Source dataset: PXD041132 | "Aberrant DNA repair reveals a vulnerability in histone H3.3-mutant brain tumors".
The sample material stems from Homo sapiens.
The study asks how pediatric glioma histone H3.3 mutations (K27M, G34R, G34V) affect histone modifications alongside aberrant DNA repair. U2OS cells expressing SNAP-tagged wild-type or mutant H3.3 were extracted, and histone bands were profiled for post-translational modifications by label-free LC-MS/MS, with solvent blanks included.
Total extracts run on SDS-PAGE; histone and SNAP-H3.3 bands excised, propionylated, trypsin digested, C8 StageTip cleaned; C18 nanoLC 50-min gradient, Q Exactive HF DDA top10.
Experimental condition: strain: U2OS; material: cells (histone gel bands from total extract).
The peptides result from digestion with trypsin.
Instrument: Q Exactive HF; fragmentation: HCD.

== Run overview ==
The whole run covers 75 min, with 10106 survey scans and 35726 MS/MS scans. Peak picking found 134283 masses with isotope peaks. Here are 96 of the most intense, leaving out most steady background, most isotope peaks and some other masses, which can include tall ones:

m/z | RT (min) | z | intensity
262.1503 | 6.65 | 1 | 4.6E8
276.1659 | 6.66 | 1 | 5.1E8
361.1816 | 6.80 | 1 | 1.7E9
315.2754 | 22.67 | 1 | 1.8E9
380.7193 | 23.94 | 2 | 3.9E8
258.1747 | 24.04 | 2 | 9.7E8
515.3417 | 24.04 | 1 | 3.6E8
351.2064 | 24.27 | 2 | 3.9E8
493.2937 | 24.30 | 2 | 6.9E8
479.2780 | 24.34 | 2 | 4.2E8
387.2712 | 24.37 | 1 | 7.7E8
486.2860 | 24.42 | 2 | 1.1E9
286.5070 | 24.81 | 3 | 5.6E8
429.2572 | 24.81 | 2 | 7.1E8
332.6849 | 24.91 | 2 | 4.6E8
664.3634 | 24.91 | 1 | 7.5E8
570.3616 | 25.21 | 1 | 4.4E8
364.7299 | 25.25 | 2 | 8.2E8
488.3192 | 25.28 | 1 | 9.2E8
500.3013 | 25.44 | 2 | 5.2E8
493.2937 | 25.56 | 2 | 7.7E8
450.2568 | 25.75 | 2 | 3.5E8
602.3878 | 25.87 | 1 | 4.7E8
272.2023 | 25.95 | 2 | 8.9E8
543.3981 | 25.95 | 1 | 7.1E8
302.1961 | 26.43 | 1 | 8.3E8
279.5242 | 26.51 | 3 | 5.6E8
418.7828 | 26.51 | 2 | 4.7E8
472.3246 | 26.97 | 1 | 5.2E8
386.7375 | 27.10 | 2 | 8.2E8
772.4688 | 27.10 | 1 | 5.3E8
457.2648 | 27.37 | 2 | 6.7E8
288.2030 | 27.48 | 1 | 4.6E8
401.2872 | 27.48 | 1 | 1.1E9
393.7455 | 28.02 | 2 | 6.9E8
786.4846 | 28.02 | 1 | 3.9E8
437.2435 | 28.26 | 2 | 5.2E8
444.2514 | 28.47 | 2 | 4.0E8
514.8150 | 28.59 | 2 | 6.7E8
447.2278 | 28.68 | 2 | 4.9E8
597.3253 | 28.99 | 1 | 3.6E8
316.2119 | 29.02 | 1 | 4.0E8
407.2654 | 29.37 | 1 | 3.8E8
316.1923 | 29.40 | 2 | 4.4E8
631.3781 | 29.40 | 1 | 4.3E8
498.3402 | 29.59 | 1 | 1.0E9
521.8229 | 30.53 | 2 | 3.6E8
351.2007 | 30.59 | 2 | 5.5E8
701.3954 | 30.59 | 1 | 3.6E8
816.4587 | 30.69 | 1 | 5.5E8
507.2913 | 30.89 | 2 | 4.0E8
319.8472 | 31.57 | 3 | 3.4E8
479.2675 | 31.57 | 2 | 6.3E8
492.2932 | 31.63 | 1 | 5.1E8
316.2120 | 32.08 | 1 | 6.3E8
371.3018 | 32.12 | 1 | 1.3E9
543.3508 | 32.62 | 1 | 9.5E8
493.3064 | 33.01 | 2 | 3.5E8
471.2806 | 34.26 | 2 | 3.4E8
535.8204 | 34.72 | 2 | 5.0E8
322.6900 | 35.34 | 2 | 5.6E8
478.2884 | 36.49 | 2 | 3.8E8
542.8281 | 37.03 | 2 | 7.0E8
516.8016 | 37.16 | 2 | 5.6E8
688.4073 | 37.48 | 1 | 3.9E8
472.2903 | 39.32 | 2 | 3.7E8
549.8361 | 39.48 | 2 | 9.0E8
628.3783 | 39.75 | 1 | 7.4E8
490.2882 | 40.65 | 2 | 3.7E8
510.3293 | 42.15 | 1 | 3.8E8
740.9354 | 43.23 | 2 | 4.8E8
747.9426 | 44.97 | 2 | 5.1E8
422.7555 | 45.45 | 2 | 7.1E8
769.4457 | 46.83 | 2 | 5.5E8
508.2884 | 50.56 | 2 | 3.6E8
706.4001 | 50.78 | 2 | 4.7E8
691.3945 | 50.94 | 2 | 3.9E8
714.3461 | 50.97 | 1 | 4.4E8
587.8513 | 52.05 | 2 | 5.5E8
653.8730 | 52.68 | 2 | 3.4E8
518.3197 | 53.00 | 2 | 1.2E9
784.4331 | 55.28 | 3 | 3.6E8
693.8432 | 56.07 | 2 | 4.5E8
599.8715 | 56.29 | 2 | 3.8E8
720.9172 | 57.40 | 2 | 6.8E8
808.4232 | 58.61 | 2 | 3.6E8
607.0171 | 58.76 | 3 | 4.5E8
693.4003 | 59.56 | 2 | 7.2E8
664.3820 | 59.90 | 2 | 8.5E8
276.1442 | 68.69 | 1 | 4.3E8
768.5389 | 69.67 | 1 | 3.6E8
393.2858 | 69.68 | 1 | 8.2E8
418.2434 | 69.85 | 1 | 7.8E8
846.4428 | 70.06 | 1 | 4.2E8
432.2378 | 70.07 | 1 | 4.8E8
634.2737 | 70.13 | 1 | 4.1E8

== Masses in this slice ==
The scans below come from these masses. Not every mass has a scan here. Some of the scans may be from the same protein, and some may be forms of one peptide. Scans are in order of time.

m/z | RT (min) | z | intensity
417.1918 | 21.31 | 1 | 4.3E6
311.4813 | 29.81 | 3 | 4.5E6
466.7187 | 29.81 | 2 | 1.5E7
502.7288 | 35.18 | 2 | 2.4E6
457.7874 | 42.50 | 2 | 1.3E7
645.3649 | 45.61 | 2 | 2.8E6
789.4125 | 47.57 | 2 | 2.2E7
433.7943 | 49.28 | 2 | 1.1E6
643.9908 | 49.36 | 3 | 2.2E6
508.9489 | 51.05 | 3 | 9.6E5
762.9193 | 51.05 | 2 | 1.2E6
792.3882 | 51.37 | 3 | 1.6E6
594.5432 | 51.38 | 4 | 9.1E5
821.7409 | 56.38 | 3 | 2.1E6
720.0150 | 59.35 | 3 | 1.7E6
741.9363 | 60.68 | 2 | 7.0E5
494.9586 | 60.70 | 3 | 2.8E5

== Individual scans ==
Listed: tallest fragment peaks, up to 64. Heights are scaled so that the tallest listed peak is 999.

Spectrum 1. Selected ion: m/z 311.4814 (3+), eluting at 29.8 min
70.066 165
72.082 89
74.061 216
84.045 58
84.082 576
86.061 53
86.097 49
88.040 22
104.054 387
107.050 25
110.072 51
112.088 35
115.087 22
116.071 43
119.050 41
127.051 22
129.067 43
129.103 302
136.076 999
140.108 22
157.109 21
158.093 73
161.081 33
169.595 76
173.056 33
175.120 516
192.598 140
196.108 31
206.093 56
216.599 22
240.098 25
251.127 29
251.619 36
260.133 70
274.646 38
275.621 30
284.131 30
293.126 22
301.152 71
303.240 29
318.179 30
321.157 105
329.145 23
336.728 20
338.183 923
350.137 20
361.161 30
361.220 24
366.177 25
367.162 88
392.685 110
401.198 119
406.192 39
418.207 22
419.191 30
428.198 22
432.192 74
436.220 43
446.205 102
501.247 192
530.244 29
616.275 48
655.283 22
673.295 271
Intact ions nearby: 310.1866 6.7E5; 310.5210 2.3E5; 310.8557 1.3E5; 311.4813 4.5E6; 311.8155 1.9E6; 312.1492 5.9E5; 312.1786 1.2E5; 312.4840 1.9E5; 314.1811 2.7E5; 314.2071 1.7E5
Peptide call: MKGDYYR
Assignment confidence: almost certain, 99%
From: 14-3-3 protein sigma (SFN, P31947) (or a close relative)
Annotation:
70.066 165 unknown
72.082 89 unknown
74.061 216 unknown
84.045 58 unknown
84.082 576 imm(K-NH3)
86.061 53 unknown
86.097 49 unknown
88.040 22 imm(D)
104.054 387 imm(M)
107.050 25 unknown
110.072 51 unknown
112.088 35 imm(R-NH3)
115.087 22 unknown
116.071 43 unknown
119.050 41 unknown
127.051 22 unknown
129.067 43 unknown
129.103 302 unknown
136.076 999 imm(Y)
140.108 22 unknown
157.109 21 y(1)-H2O
158.093 73 y(1)-NH3
161.081 33 y(2)-NH3++
169.595 76 y(2)++
173.056 33 internal-GD
175.120 516 y(1)
192.598 140 unknown
196.108 31 unknown
206.093 56 unknown
216.599 22 b(4)++
240.098 25 unknown
251.127 29 y(3)++
251.619 36 unknown
260.133 70 unknown
274.646 38 unknown
275.621 30 unknown
284.131 30 unknown
293.126 22 unknown
301.152 71 internal-KGD
303.240 29 unknown
318.179 30 unknown
321.157 105 y(2)-NH3
329.145 23 unknown
336.728 20 unknown
338.183 923 y(2)
350.137 20 unknown
361.161 30 unknown
361.220 24 unknown
366.177 25 unknown
367.162 88 unknown
392.685 110 y(6)-NH3++
401.198 119 y(6)++
406.192 39 unknown
418.207 22 unknown
419.191 30 unknown
428.198 22 unknown
432.192 74 b(4)
436.220 43 unknown
446.205 102 unknown
501.247 192 y(3)
530.244 29 unknown
616.275 48 y(4)
655.283 22 y(5)-H2O
673.295 271 y(5)

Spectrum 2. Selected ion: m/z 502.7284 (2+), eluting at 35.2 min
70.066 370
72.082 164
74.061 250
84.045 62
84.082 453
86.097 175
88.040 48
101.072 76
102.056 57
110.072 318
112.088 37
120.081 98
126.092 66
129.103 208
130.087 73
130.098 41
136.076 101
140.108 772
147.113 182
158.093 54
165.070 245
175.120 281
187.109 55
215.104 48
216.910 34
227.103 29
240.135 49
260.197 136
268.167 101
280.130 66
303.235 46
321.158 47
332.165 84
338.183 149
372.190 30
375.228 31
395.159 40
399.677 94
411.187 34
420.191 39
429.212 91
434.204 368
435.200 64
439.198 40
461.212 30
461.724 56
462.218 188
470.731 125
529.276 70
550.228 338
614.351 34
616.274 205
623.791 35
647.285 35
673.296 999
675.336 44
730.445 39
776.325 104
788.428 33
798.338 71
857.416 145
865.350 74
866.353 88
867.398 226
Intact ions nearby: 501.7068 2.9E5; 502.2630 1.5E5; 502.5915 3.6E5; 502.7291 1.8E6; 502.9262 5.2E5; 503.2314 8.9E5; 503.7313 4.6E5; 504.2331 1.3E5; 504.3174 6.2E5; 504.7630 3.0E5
Compared with scan 1, this peptide measures about 72.02 Da heavier. The peaks in common include that scan's y(1), y(2), y(4) and y(5).
Peptide call: M[Oxidation]K[Propionyl]GDYYR
Assignment confidence: highly likely, 90%
From: 14-3-3 protein sigma (SFN, P31947) (or a close relative)
Annotation:
70.066 370 unknown
72.082 164 unknown
74.061 250 unknown
84.045 62 unknown
84.082 453 unknown
86.097 175 unknown
88.040 48 imm(D)
101.072 76 unknown
102.056 57 unknown
110.072 318 unknown
112.088 37 imm(R-NH3)
120.081 98 unknown
126.092 66 unknown
129.103 208 unknown
130.087 73 unknown
130.098 41 unknown
136.076 101 imm(Y)
140.108 772 unknown
147.113 182 unknown
158.093 54 y(1)-NH3
165.070 245 unknown
175.120 281 y(1)
187.109 55 unknown
215.104 48 unknown
216.910 34 unknown
227.103 29 unknown
240.135 49 unknown
260.197 136 unknown
268.167 101 b(2)-CH4SO
280.130 66 unknown
303.235 46 unknown
321.158 47 y(2)-NH3
332.165 84 b(2)
338.183 149 y(2)
372.190 30 unknown
375.228 31 unknown
395.159 40 unknown
399.677 94 unknown
411.187 34 unknown
420.191 39 unknown
429.212 91 y(6)++
434.204 368 unknown
435.200 64 unknown
439.198 40 unknown
461.212 30 unknown
461.724 56 unknown
462.218 188 unknown
470.731 125 p-CH4SO++
529.276 70 unknown
550.228 338 unknown
614.351 34 unknown
616.274 205 y(4)
623.791 35 unknown
647.285 35 unknown
673.296 999 y(5)
675.336 44 unknown
730.445 39 unknown
776.325 104 unknown
788.428 33 unknown
798.338 71 unknown
857.416 145 y(6)
865.350 74 unknown
866.353 88 unknown
867.398 226 unknown

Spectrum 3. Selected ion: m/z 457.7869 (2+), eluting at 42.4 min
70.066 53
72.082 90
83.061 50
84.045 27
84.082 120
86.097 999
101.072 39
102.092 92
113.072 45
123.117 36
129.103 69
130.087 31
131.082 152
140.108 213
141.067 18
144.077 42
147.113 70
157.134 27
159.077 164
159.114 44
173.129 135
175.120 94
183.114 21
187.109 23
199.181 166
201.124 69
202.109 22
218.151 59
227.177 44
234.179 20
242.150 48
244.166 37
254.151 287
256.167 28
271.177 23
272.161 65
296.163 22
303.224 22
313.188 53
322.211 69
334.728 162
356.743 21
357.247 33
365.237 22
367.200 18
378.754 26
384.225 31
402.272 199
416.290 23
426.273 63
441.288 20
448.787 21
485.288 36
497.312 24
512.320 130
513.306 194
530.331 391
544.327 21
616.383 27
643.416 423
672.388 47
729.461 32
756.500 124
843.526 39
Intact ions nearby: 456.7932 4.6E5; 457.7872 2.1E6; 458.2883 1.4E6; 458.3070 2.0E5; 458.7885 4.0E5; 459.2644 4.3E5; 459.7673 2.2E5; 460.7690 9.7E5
Peptide call: ASLIQK[Propionyl]AK
Assignment confidence: highly likely, 90%
From: 14-3-3 protein sigma (SFN, P31947)
Annotation:
70.066 53 unknown
72.082 90 unknown
83.061 50 unknown
84.045 27 imm(Q-NH3)
84.082 120 imm(K-NH3)
86.097 999 imm(L/I)
101.072 39 imm(Q)
102.092 92 unknown
113.072 45 unknown
123.117 36 unknown
129.103 69 y(1)-H2O
130.087 31 y(1)-NH3
131.082 152 a(2)
140.108 213 unknown
141.067 18 b(2)-H2O
144.077 42 unknown
147.113 70 y(1)
157.134 27 unknown
159.077 164 b(2)
159.114 44 unknown
173.129 135 unknown
175.120 94 unknown
183.114 21 unknown
187.109 23 unknown
199.181 166 internal-LI-CO
201.124 69 y(2)-NH3
202.109 22 unknown
218.151 59 y(2)
227.177 44 internal-LI
234.179 20 unknown
242.150 48 internal-IQ
244.166 37 a(3)
254.151 287 b(3)-H2O
256.167 28 internal-K[Propionyl]A
271.177 23 unknown
272.161 65 b(3)
296.163 22 unknown
303.224 22 unknown
313.188 53 internal-QK[Propionyl]
322.211 69 y(5)++
334.728 162 unknown
356.743 21 unknown
357.247 33 unknown
365.237 22 unknown
367.200 18 unknown
378.754 26 y(6)++
384.225 31 internal-QK[Propionyl]A
402.272 199 y(3)
416.290 23 unknown
426.273 63 internal-IQK[Propionyl]
441.288 20 unknown
448.787 21 p-H2O++
485.288 36 unknown
497.312 24 internal-IQK[Propionyl]A
512.320 130 y(4)-H2O
513.306 194 b(5)
530.331 391 y(4)
544.327 21 unknown
616.383 27 unknown
643.416 423 y(5)
672.388 47 unknown
729.461 32 unknown
756.500 124 y(6)
843.526 39 y(7)

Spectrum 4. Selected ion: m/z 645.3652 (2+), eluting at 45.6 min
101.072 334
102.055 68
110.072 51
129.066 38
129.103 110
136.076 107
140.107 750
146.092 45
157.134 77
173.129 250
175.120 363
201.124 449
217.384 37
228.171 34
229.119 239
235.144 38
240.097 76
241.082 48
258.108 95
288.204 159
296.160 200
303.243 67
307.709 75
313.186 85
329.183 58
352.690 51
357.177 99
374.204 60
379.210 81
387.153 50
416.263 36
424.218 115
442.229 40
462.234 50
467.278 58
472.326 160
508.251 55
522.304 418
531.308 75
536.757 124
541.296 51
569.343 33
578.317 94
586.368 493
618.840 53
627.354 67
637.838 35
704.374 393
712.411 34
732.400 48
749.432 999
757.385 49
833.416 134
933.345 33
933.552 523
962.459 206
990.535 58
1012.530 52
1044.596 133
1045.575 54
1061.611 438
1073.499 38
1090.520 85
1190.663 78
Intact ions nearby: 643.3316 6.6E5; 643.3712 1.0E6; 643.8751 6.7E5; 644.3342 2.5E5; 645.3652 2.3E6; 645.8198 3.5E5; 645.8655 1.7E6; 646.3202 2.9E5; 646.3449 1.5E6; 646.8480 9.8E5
Peptide call: VEQK[Propionyl]YNK[Propionyl]LR
Assignment confidence: highly likely, 90%
From: Protein SET (SET, Q01105) (or a close relative)
Annotation:
101.072 334 imm(Q)
102.055 68 imm(E)
110.072 51 unknown
129.066 38 unknown
129.103 110 unknown
136.076 107 imm(Y)
140.107 750 unknown
146.092 45 unknown
157.134 77 unknown
173.129 250 unknown
175.120 363 y(1)
201.124 449 a(2)
217.384 37 unknown
228.171 34 unknown
229.119 239 b(2)
235.144 38 unknown
240.097 76 internal-EQ-H2O
241.082 48 unknown
258.108 95 internal-EQ
288.204 159 y(2)
296.160 200 unknown
303.243 67 unknown
307.709 75 unknown
313.186 85 internal-QK[Propionyl]
329.183 58 a(3)
352.690 51 unknown
357.177 99 b(3)
374.204 60 unknown
379.210 81 unknown
387.153 50 unknown
416.263 36 unknown
424.218 115 internal-EQK[Propionyl]-H2O
442.229 40 internal-EQK[Propionyl]
462.234 50 internal-K[Propionyl]YN
467.278 58 y(6)++
472.326 160 y(3)
508.251 55 unknown
522.304 418 unknown
531.308 75 y(7)++
536.757 124 unknown
541.296 51 b(4)
569.343 33 y(4)-NH3
578.317 94 unknown
586.368 493 y(4)
618.840 53 unknown
627.354 67 unknown
637.838 35 unknown
704.374 393 unknown
712.411 34 unknown
732.400 48 y(5)-NH3
749.432 999 y(5)
757.385 49 unknown
833.416 134 unknown
933.345 33 unknown
933.552 523 y(6)
962.459 206 unknown
990.535 58 unknown
1012.530 52 unknown
1044.596 133 y(7)-NH3
1045.575 54 unknown
1061.611 438 y(7)
1073.499 38 unknown
1090.520 85 unknown
1190.663 78 y(8)

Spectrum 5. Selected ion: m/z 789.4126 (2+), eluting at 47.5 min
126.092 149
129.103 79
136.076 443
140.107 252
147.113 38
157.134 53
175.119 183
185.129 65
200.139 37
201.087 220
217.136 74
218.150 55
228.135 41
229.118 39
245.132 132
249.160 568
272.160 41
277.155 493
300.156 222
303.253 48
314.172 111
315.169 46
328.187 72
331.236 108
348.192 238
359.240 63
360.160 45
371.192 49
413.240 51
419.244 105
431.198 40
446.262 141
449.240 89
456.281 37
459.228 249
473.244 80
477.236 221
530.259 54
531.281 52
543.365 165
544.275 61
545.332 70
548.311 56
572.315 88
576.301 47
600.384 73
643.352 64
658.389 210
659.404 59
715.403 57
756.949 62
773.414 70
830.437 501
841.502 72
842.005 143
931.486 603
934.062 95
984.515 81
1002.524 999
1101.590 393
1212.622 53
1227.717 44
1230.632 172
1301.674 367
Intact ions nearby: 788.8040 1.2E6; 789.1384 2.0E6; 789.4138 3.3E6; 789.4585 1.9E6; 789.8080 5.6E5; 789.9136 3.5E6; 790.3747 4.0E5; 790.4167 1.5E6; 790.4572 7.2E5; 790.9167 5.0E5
Peptide call: YLAEVATGDDK[Propionyl]K[Propionyl]R
Assignment confidence: highly likely, 90%
From: 14-3-3 protein sigma (SFN, P31947)
Annotation:
126.092 149 unknown
129.103 79 unknown
136.076 443 imm(Y)
140.107 252 unknown
147.113 38 unknown
157.134 53 internal-LA-CO
175.119 183 y(1)
185.129 65 internal-LA
200.139 37 unknown
201.087 220 internal-AE
217.136 74 unknown
218.150 55 unknown
228.135 41 unknown
229.118 39 internal-EV
245.132 132 unknown
249.160 568 a(2)
272.160 41 internal-VAT
277.155 493 b(2)
300.156 222 internal-DK[Propionyl]
303.253 48 unknown
314.172 111 internal-LAE
315.169 46 unknown
328.187 72 unknown
331.236 108 unknown
348.192 238 b(3)
359.240 63 y(2)
360.160 45 unknown
371.192 49 internal-AEVA
413.240 51 internal-LAEV
419.244 105 unknown
431.198 40 unknown
446.262 141 unknown
449.240 89 a(4)
456.281 37 unknown
459.228 249 b(4)-H2O
473.244 80 unknown
477.236 221 b(4)
530.259 54 unknown
531.281 52 unknown
543.365 165 y(3)
544.275 61 unknown
545.332 70 unknown
548.311 56 a(5)
572.315 88 unknown
576.301 47 b(5)
600.384 73 unknown
643.352 64 unknown
658.389 210 y(4)
659.404 59 unknown
715.403 57 unknown
756.949 62 unknown
773.414 70 y(5)
830.437 501 y(6)
841.502 72 unknown
842.005 143 unknown
931.486 603 y(7)
934.062 95 unknown
984.515 81 y(8)-H2O
1002.524 999 y(8)
1101.590 393 y(9)
1212.622 53 y(10)-H2O
1227.717 44 unknown
1230.632 172 y(10)
1301.674 367 y(11)

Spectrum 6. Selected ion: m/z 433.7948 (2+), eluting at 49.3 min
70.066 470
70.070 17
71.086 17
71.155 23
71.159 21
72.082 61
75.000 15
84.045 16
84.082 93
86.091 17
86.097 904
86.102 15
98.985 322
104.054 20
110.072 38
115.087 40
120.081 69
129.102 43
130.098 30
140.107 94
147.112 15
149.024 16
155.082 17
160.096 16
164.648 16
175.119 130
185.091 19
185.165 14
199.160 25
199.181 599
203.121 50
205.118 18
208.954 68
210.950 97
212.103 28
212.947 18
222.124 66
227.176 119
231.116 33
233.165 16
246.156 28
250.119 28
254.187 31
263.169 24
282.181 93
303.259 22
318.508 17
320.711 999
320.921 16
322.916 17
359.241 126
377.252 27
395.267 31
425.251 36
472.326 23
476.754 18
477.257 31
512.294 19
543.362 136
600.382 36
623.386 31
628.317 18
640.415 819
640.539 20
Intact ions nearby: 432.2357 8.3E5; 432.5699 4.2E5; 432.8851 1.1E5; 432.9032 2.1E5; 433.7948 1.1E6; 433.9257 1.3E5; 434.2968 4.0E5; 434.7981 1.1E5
Peptide call: LLPK[Propionyl]LAR
Assignment confidence: highly likely, 90%
From: Adenylosuccinate lyase (ADSL, P30566) (or a close relative)
Annotation:
70.066 470 imm(P)
70.070 17 unknown
71.086 17 unknown
71.155 23 unknown
71.159 21 unknown
72.082 61 unknown
75.000 15 unknown
84.045 16 unknown
84.082 93 unknown
86.091 17 unknown
86.097 904 imm(L/I)
86.102 15 unknown
98.985 322 unknown
104.054 20 unknown
110.072 38 unknown
115.087 40 unknown
120.081 69 unknown
129.102 43 unknown
130.098 30 unknown
140.107 94 unknown
147.112 15 unknown
149.024 16 unknown
155.082 17 unknown
160.096 16 unknown
164.648 16 unknown
175.119 130 y(1)
185.091 19 unknown
185.165 14 unknown
199.160 25 unknown
199.181 599 a(2)
203.121 50 unknown
205.118 18 unknown
208.954 68 unknown
210.950 97 unknown
212.103 28 unknown
212.947 18 unknown
222.124 66 unknown
227.176 119 b(2)
231.116 33 unknown
233.165 16 unknown
246.156 28 y(2)
250.119 28 unknown
254.187 31 internal-PK[Propionyl]-CO
263.169 24 unknown
282.181 93 internal-PK[Propionyl]
303.259 22 unknown
318.508 17 unknown
320.711 999 y(5)++
320.921 16 unknown
322.916 17 unknown
359.241 126 y(3)
377.252 27 y(6)++
395.267 31 internal-LPK[Propionyl]
425.251 36 unknown
472.326 23 unknown
476.754 18 unknown
477.257 31 unknown
512.294 19 unknown
543.362 136 y(4)
600.382 36 unknown
623.386 31 y(5)-NH3
628.317 18 unknown
640.415 819 y(5)
640.539 20 unknown

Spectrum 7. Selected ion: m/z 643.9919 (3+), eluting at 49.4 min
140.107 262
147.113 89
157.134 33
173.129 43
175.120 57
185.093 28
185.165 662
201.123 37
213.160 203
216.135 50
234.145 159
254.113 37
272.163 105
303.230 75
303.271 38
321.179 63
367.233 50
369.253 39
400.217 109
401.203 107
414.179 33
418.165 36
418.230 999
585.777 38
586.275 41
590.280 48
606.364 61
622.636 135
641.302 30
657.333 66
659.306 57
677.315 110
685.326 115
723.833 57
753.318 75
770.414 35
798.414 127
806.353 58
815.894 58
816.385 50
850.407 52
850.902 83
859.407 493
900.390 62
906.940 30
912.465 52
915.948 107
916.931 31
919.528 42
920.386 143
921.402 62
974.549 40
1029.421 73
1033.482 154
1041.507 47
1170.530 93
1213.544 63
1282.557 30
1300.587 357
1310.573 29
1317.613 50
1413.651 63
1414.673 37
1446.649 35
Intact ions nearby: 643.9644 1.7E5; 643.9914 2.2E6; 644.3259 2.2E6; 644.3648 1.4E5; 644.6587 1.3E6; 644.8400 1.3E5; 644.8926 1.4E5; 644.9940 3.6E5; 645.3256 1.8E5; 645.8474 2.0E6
Peptide call: VLSK[Propionyl]EFHLNESGDPSSK
Assignment confidence: highly likely, 90%
From: Protein SET (SET, Q01105)
Annotation:
140.107 262 unknown
147.113 89 y(1)
157.134 33 unknown
173.129 43 internal-LS-CO
175.120 57 unknown
185.093 28 internal-PS
185.165 662 a(2)
201.123 37 internal-LS
213.160 203 b(2)
216.135 50 y(2)-H2O
234.145 159 y(2)
254.113 37 unknown
272.163 105 internal-SK[Propionyl]
303.230 75 unknown
303.271 38 unknown
321.179 63 y(3)
367.233 50 unknown
369.253 39 unknown
400.217 109 y(4)-H2O
401.203 107 y(4)-NH3
414.179 33 internal-EFH
418.165 36 unknown
418.230 999 y(4)
585.777 38 y(11)++
586.275 41 y(11)++ isotope
590.280 48 y(6)
606.364 61 unknown
622.636 135 unknown
641.302 30 unknown
657.333 66 unknown
659.306 57 y(12)++
677.315 110 y(7)
685.326 115 unknown
723.833 57 y(13)++
753.318 75 unknown
770.414 35 unknown
798.414 127 unknown
806.353 58 y(8)
815.894 58 y(14)++
816.385 50 unknown
850.407 52 y(15)-H2O++
850.902 83 y(15)-NH3++
859.407 493 y(15)++
900.390 62 unknown
906.940 30 y(16)-H2O++
912.465 52 unknown
915.948 107 y(16)++
916.931 31 unknown
919.528 42 unknown
920.386 143 y(9)
921.402 62 unknown
974.549 40 unknown
1029.421 73 unknown
1033.482 154 y(10)
1041.507 47 unknown
1170.530 93 y(11)
1213.544 63 unknown
1282.557 30 unknown
1300.587 357 y(12)-NH3
1310.573 29 unknown
1317.613 50 y(12)
1413.651 63 unknown
1414.673 37 unknown
1446.649 35 y(13)

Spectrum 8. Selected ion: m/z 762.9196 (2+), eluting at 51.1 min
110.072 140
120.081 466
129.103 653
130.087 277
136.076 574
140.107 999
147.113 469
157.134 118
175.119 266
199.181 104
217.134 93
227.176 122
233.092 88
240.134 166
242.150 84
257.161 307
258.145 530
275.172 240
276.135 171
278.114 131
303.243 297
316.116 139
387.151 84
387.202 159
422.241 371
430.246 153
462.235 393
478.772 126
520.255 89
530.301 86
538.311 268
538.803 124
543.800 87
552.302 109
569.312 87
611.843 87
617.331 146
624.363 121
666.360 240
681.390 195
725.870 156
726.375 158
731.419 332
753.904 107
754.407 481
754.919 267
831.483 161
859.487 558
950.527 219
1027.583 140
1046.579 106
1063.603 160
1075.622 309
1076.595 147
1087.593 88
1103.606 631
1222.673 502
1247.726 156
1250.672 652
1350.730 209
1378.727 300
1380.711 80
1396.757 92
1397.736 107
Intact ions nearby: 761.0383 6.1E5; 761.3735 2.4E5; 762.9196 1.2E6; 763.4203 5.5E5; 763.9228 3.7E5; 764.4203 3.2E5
Peptide call: YNK[Propionyl]LRQPFFQK
Assignment confidence: highly likely, 90%
From: Protein SET (SET, Q01105) (or a close relative)
Annotation:
110.072 140 unknown
120.081 466 imm(F)
129.103 653 y(1)-H2O
130.087 277 y(1)-NH3
136.076 574 imm(Y)
140.107 999 unknown
147.113 469 y(1)
157.134 118 unknown
175.119 266 unknown
199.181 104 unknown
217.134 93 unknown
227.176 122 unknown
233.092 88 unknown
240.134 166 unknown
242.150 84 unknown
257.161 307 y(2)-H2O
258.145 530 y(2)-NH3
275.172 240 y(2)
276.135 171 internal-FQ
278.114 131 b(2)
303.243 297 unknown
316.116 139 unknown
387.151 84 unknown
387.202 159 unknown
422.241 371 y(3)
430.246 153 b(6)++
462.235 393 b(3)
478.772 126 b(7)++
520.255 89 internal-QPFF
530.301 86 unknown
538.311 268 unknown
538.803 124 unknown
543.800 87 b(8)-NH3++
552.302 109 b(8)++
569.312 87 y(4)
611.843 87 unknown
617.331 146 b(9)-NH3++
624.363 121 y(9)++
666.360 240 y(5)
681.390 195 y(10)++
725.870 156 unknown
726.375 158 unknown
731.419 332 b(5)
753.904 107 p-H2O++
754.407 481 p-NH3++
754.919 267 unknown
831.483 161 a(6)
859.487 558 b(6)
950.527 219 y(7)
1027.583 140 unknown
1046.579 106 y(8)-NH3
1063.603 160 y(8)
1075.622 309 unknown
1076.595 147 unknown
1087.593 88 unknown
1103.606 631 b(8)
1222.673 502 a(9)
1247.726 156 y(9)
1250.672 652 b(9)
1350.730 209 a(10)
1378.727 300 b(10)
1380.711 80 unknown
1396.757 92 unknown
1397.736 107 unknown

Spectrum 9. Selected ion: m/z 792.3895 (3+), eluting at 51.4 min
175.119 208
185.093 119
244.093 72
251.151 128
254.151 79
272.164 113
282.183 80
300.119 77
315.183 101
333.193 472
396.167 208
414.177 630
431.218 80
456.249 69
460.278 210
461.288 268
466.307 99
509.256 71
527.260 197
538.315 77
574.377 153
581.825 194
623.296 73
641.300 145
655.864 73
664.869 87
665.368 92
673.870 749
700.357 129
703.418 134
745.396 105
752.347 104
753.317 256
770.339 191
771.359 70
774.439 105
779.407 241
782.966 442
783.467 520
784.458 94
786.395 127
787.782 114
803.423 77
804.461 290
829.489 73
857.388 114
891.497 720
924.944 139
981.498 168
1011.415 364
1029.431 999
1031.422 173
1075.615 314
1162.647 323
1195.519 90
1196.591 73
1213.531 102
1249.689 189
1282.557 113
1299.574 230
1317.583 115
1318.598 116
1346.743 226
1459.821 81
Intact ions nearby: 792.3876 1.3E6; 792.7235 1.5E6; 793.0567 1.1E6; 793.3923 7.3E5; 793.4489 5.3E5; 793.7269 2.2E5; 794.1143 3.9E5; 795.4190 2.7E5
Peptide call: EFHLNESGDPSSK[Propionyl]STEIKWK
Assignment confidence: highly likely, 90%
From: Protein SET (SET, Q01105)
Annotation:
175.119 208 unknown
185.093 119 internal-PS
244.093 72 internal-NE
251.151 128 internal-HL
254.151 79 unknown
272.164 113 unknown
282.183 80 unknown
300.119 77 internal-DPS
315.183 101 y(2)-H2O
333.193 472 y(2)
396.167 208 b(3)-H2O
414.177 630 b(3)
431.218 80 internal-STEI
456.249 69 internal-PSSK[Propionyl]
460.278 210 unknown
461.288 268 y(3)
466.307 99 unknown
509.256 71 b(4)-H2O
527.260 197 b(4)
538.315 77 y(8)++
574.377 153 y(4)
581.825 194 y(9)++
623.296 73 b(5)-H2O
641.300 145 b(5)
655.864 73 unknown
664.869 87 y(11)-H2O++
665.368 92 y(11)-NH3++
673.870 749 y(11)++
700.357 129 y(18)+++
703.418 134 y(5)
745.396 105 unknown
752.347 104 b(6)-H2O
753.317 256 b(6)-NH3
770.339 191 b(6)
771.359 70 unknown
774.439 105 unknown
779.407 241 unknown
782.966 442 unknown
783.467 520 unknown
784.458 94 unknown
786.395 127 p-H2O+++
787.782 114 unknown
803.423 77 y(14)++
804.461 290 y(6)
829.489 73 unknown
857.388 114 b(7)
891.497 720 y(7)
924.944 139 y(16)++
981.498 168 y(17)++
1011.415 364 b(9)-H2O
1029.431 999 b(9)
1031.422 173 unknown
1075.615 314 y(8)
1162.647 323 y(9)
1195.519 90 b(11)-H2O
1196.591 73 unknown
1213.531 102 b(11)
1249.689 189 y(10)
1282.557 113 b(12)-H2O
1299.574 230 unknown
1317.583 115 unknown
1318.598 116 unknown
1346.743 226 y(11)
1459.821 81 unknown

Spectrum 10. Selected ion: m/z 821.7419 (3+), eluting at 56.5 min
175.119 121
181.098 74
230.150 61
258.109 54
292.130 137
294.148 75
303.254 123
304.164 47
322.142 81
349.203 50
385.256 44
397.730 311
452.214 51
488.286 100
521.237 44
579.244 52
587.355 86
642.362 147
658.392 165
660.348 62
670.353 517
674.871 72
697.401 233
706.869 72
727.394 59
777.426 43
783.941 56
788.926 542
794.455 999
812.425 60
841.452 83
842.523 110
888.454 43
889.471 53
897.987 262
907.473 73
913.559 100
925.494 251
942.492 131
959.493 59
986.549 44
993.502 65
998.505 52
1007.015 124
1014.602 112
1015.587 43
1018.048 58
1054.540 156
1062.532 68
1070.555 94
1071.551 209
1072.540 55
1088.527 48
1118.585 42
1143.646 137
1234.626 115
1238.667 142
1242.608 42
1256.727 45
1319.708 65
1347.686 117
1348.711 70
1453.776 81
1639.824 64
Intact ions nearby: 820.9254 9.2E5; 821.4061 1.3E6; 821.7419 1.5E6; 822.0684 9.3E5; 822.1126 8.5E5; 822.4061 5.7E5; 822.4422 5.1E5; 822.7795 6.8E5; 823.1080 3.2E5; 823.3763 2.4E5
Peptide call: SAYQEAMDISKK[Propionyl]EMPPTNPIR with an M+1 precursor
Assignment confidence: highly likely, 85%
From: 14-3-3 protein sigma (SFN, P31947)
Annotation:
175.119 121 y(1)
181.098 74 unknown
230.150 61 unknown
258.109 54 internal-QE
292.130 137 internal-YQ
294.148 75 a(3)
303.254 123 unknown
304.164 47 unknown
322.142 81 b(3)
349.203 50 y(6)++
385.256 44 y(3)
397.730 311 y(7)++
452.214 51 unknown
488.286 100 unknown
521.237 44 unknown
579.244 52 b(5)
587.355 86 unknown
642.362 147 unknown
658.392 165 unknown
660.348 62 unknown
670.353 517 unknown
674.871 72 y(11)-H2O++
697.401 233 y(6)
706.869 72 unknown
727.394 59 y(12)++
777.426 43 y(7)-NH3
783.941 56 y(13)++
788.926 542 unknown
794.455 999 y(7)
812.425 60 unknown
841.452 83 y(14)++
842.523 110 unknown
888.454 43 unknown
889.471 53 unknown
897.987 262 unknown
907.473 73 y(8)-H2O
913.559 100 unknown
925.494 251 y(8)
942.492 131 y(16)++
959.493 59 unknown
986.549 44 unknown
993.502 65 unknown
998.505 52 y(17)-NH3++
1007.015 124 y(17)++
1014.602 112 unknown
1015.587 43 unknown
1018.048 58 unknown
1054.540 156 y(9)
1062.532 68 y(18)-NH3++
1070.555 94 unknown
1071.551 209 unknown
1072.540 55 unknown
1088.527 48 unknown
1118.585 42 unknown
1143.646 137 unknown
1234.626 115 unknown
1238.667 142 y(10)
1242.608 42 unknown
1256.727 45 unknown
1319.708 65 unknown
1347.686 117 unknown
1348.711 70 unknown
1453.776 81 y(12)
1639.824 64 unknown

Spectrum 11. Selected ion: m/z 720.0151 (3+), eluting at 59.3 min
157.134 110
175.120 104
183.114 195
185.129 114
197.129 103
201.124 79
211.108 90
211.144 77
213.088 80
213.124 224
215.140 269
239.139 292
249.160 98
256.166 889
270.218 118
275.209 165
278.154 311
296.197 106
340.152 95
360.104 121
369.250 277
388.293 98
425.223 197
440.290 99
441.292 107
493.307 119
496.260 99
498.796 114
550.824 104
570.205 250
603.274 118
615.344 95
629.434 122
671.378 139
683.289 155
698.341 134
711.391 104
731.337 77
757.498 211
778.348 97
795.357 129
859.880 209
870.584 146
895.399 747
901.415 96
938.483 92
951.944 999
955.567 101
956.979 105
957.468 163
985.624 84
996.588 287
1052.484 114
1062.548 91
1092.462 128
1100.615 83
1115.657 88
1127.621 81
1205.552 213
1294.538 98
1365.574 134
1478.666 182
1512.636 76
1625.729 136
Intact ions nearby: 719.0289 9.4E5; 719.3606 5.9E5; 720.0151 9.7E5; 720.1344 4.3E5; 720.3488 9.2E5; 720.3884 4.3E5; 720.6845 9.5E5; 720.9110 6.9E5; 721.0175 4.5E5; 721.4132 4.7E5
Peptide call: AK[Propionyl]LAEQAERYEDMAAFMK
Assignment confidence: highly likely, 90%
From: 14-3-3 protein sigma (SFN, P31947)
Annotation:
157.134 110 unknown
175.120 104 unknown
183.114 195 unknown
185.129 114 b(3)++
197.129 103 unknown
201.124 79 unknown
211.108 90 unknown
211.144 77 unknown
213.088 80 unknown
213.124 224 unknown
215.140 269 unknown
239.139 292 b(2)-NH3
249.160 98 unknown
256.166 889 b(2)
270.218 118 unknown
275.209 165 unknown
278.154 311 y(2)
296.197 106 unknown
340.152 95 unknown
360.104 121 unknown
369.250 277 b(3)
388.293 98 unknown
425.223 197 y(3)
440.290 99 b(4)
441.292 107 unknown
493.307 119 unknown
496.260 99 y(4)
498.796 114 unknown
550.824 104 unknown
570.205 250 unknown
603.274 118 unknown
615.344 95 unknown
629.434 122 unknown
671.378 139 unknown
683.289 155 unknown
698.341 134 y(6)
711.391 104 unknown
731.337 77 y(12)++
757.498 211 unknown
778.348 97 unknown
795.357 129 y(13)++
859.880 209 y(14)++
870.584 146 unknown
895.399 747 y(15)++
901.415 96 unknown
938.483 92 unknown
951.944 999 y(16)++
955.567 101 unknown
956.979 105 unknown
957.468 163 unknown
985.624 84 unknown
996.588 287 unknown
1052.484 114 unknown
1062.548 91 unknown
1092.462 128 unknown
1100.615 83 unknown
1115.657 88 unknown
1127.621 81 unknown
1205.552 213 unknown
1294.538 98 unknown
1365.574 134 unknown
1478.666 182 unknown
1512.636 76 unknown
1625.729 136 unknown

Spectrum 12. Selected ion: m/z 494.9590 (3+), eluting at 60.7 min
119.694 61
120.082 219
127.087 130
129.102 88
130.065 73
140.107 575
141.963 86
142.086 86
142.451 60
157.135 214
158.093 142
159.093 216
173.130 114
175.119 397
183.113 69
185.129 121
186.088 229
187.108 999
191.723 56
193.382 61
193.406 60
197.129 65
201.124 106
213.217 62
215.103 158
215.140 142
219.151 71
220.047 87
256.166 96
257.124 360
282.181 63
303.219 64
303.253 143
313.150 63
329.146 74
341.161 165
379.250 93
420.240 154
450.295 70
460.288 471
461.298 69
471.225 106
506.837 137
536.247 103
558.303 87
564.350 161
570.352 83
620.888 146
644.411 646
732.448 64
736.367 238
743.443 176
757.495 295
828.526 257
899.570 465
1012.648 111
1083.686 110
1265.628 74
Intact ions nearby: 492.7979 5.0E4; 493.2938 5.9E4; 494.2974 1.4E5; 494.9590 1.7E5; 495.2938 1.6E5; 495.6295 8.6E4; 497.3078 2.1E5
Peptide call: DVNAAIAAIK[Propionyl]TK[Propionyl]R
Assignment confidence: highly likely, 90%
From: Tubulin alpha-4A chain (TUBA4A, P68366)
Annotation:
119.694 61 unknown
120.082 219 unknown
127.087 130 unknown
129.102 88 unknown
130.065 73 unknown
140.107 575 unknown
141.963 86 unknown
142.086 86 unknown
142.451 60 unknown
157.135 214 internal-AI-CO
158.093 142 y(1)-NH3
159.093 216 unknown
173.130 114 unknown
175.119 397 y(1)
183.113 69 unknown
185.129 121 internal-AI
186.088 229 internal-NA
187.108 999 a(2)
191.723 56 unknown
193.382 61 unknown
193.406 60 unknown
197.129 65 unknown
201.124 106 unknown
213.217 62 unknown
215.103 158 b(2)
215.140 142 unknown
219.151 71 unknown
220.047 87 unknown
256.166 96 internal-AAI
257.124 360 internal-NAA
282.181 63 unknown
303.219 64 unknown
303.253 143 unknown
313.150 63 unknown
329.146 74 b(3)
341.161 165 unknown
379.250 93 y(5)++
420.240 154 unknown
450.295 70 y(7)++
460.288 471 y(3)
461.298 69 unknown
471.225 106 b(5)
506.837 137 y(8)++
536.247 103 unknown
558.303 87 unknown
564.350 161 unknown
570.352 83 unknown
620.888 146 unknown
644.411 646 y(4)
732.448 64 unknown
736.367 238 unknown
743.443 176 unknown
757.495 295 y(5)
828.526 257 y(6)
899.570 465 y(7)
1012.648 111 y(8)
1083.686 110 y(9)
1265.628 74 unknown

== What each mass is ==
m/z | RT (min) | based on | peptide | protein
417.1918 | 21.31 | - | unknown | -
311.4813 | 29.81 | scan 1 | MKGDYYR | SFN (or a close relative)
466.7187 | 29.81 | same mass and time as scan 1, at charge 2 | MKGDYYR | SFN (or a close relative)
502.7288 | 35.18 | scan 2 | M[Oxidation]K[Propionyl]GDYYR | SFN (or a close relative)
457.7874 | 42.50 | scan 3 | ASLIQK[Propionyl]AK | SFN
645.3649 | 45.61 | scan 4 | VEQK[Propionyl]YNK[Propionyl]LR | SET (or a close relative)
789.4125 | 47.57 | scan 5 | YLAEVATGDDK[Propionyl]K[Propionyl]R | SFN
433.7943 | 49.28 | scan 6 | LLPK[Propionyl]LAR | ADSL (or a close relative)
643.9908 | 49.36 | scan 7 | VLSK[Propionyl]EFHLNESGDPSSK | SET
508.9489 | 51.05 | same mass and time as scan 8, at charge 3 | YNK[Propionyl]LRQPFFQK | SET (or a close relative)
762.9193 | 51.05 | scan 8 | YNK[Propionyl]LRQPFFQK | SET (or a close relative)
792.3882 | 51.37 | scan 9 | EFHLNESGDPSSK[Propionyl]STEIKWK | SET
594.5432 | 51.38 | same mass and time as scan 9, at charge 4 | EFHLNESGDPSSK[Propionyl]STEIKWK | SET
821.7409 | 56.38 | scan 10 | SAYQEAMDISKK[Propionyl]EMPPTNPIR with an M+1 precursor | SFN
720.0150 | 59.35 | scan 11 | AK[Propionyl]LAEQAERYEDMAAFMK | SFN
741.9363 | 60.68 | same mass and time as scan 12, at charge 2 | DVNAAIAAIK[Propionyl]TK[Propionyl]R | TUBA4A
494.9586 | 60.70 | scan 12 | DVNAAIAAIK[Propionyl]TK[Propionyl]R | TUBA4A

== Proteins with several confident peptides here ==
- Scans 1, 2, 3, 5, 10 and 11: 5 peptides of 14-3-3 protein sigma (SFN, P31947). These scans cover residues 4-27, 123-142 and 149-169 of its 248 residues. 1 of the peptides could also come from a close relative.
- Scans 4, 7, 8 and 9: 4 peptides of Protein SET (SET, Q01105). These scans cover residues 69-83 and 151-174 of its 290 residues. 2 of the peptides could also come from a close relative.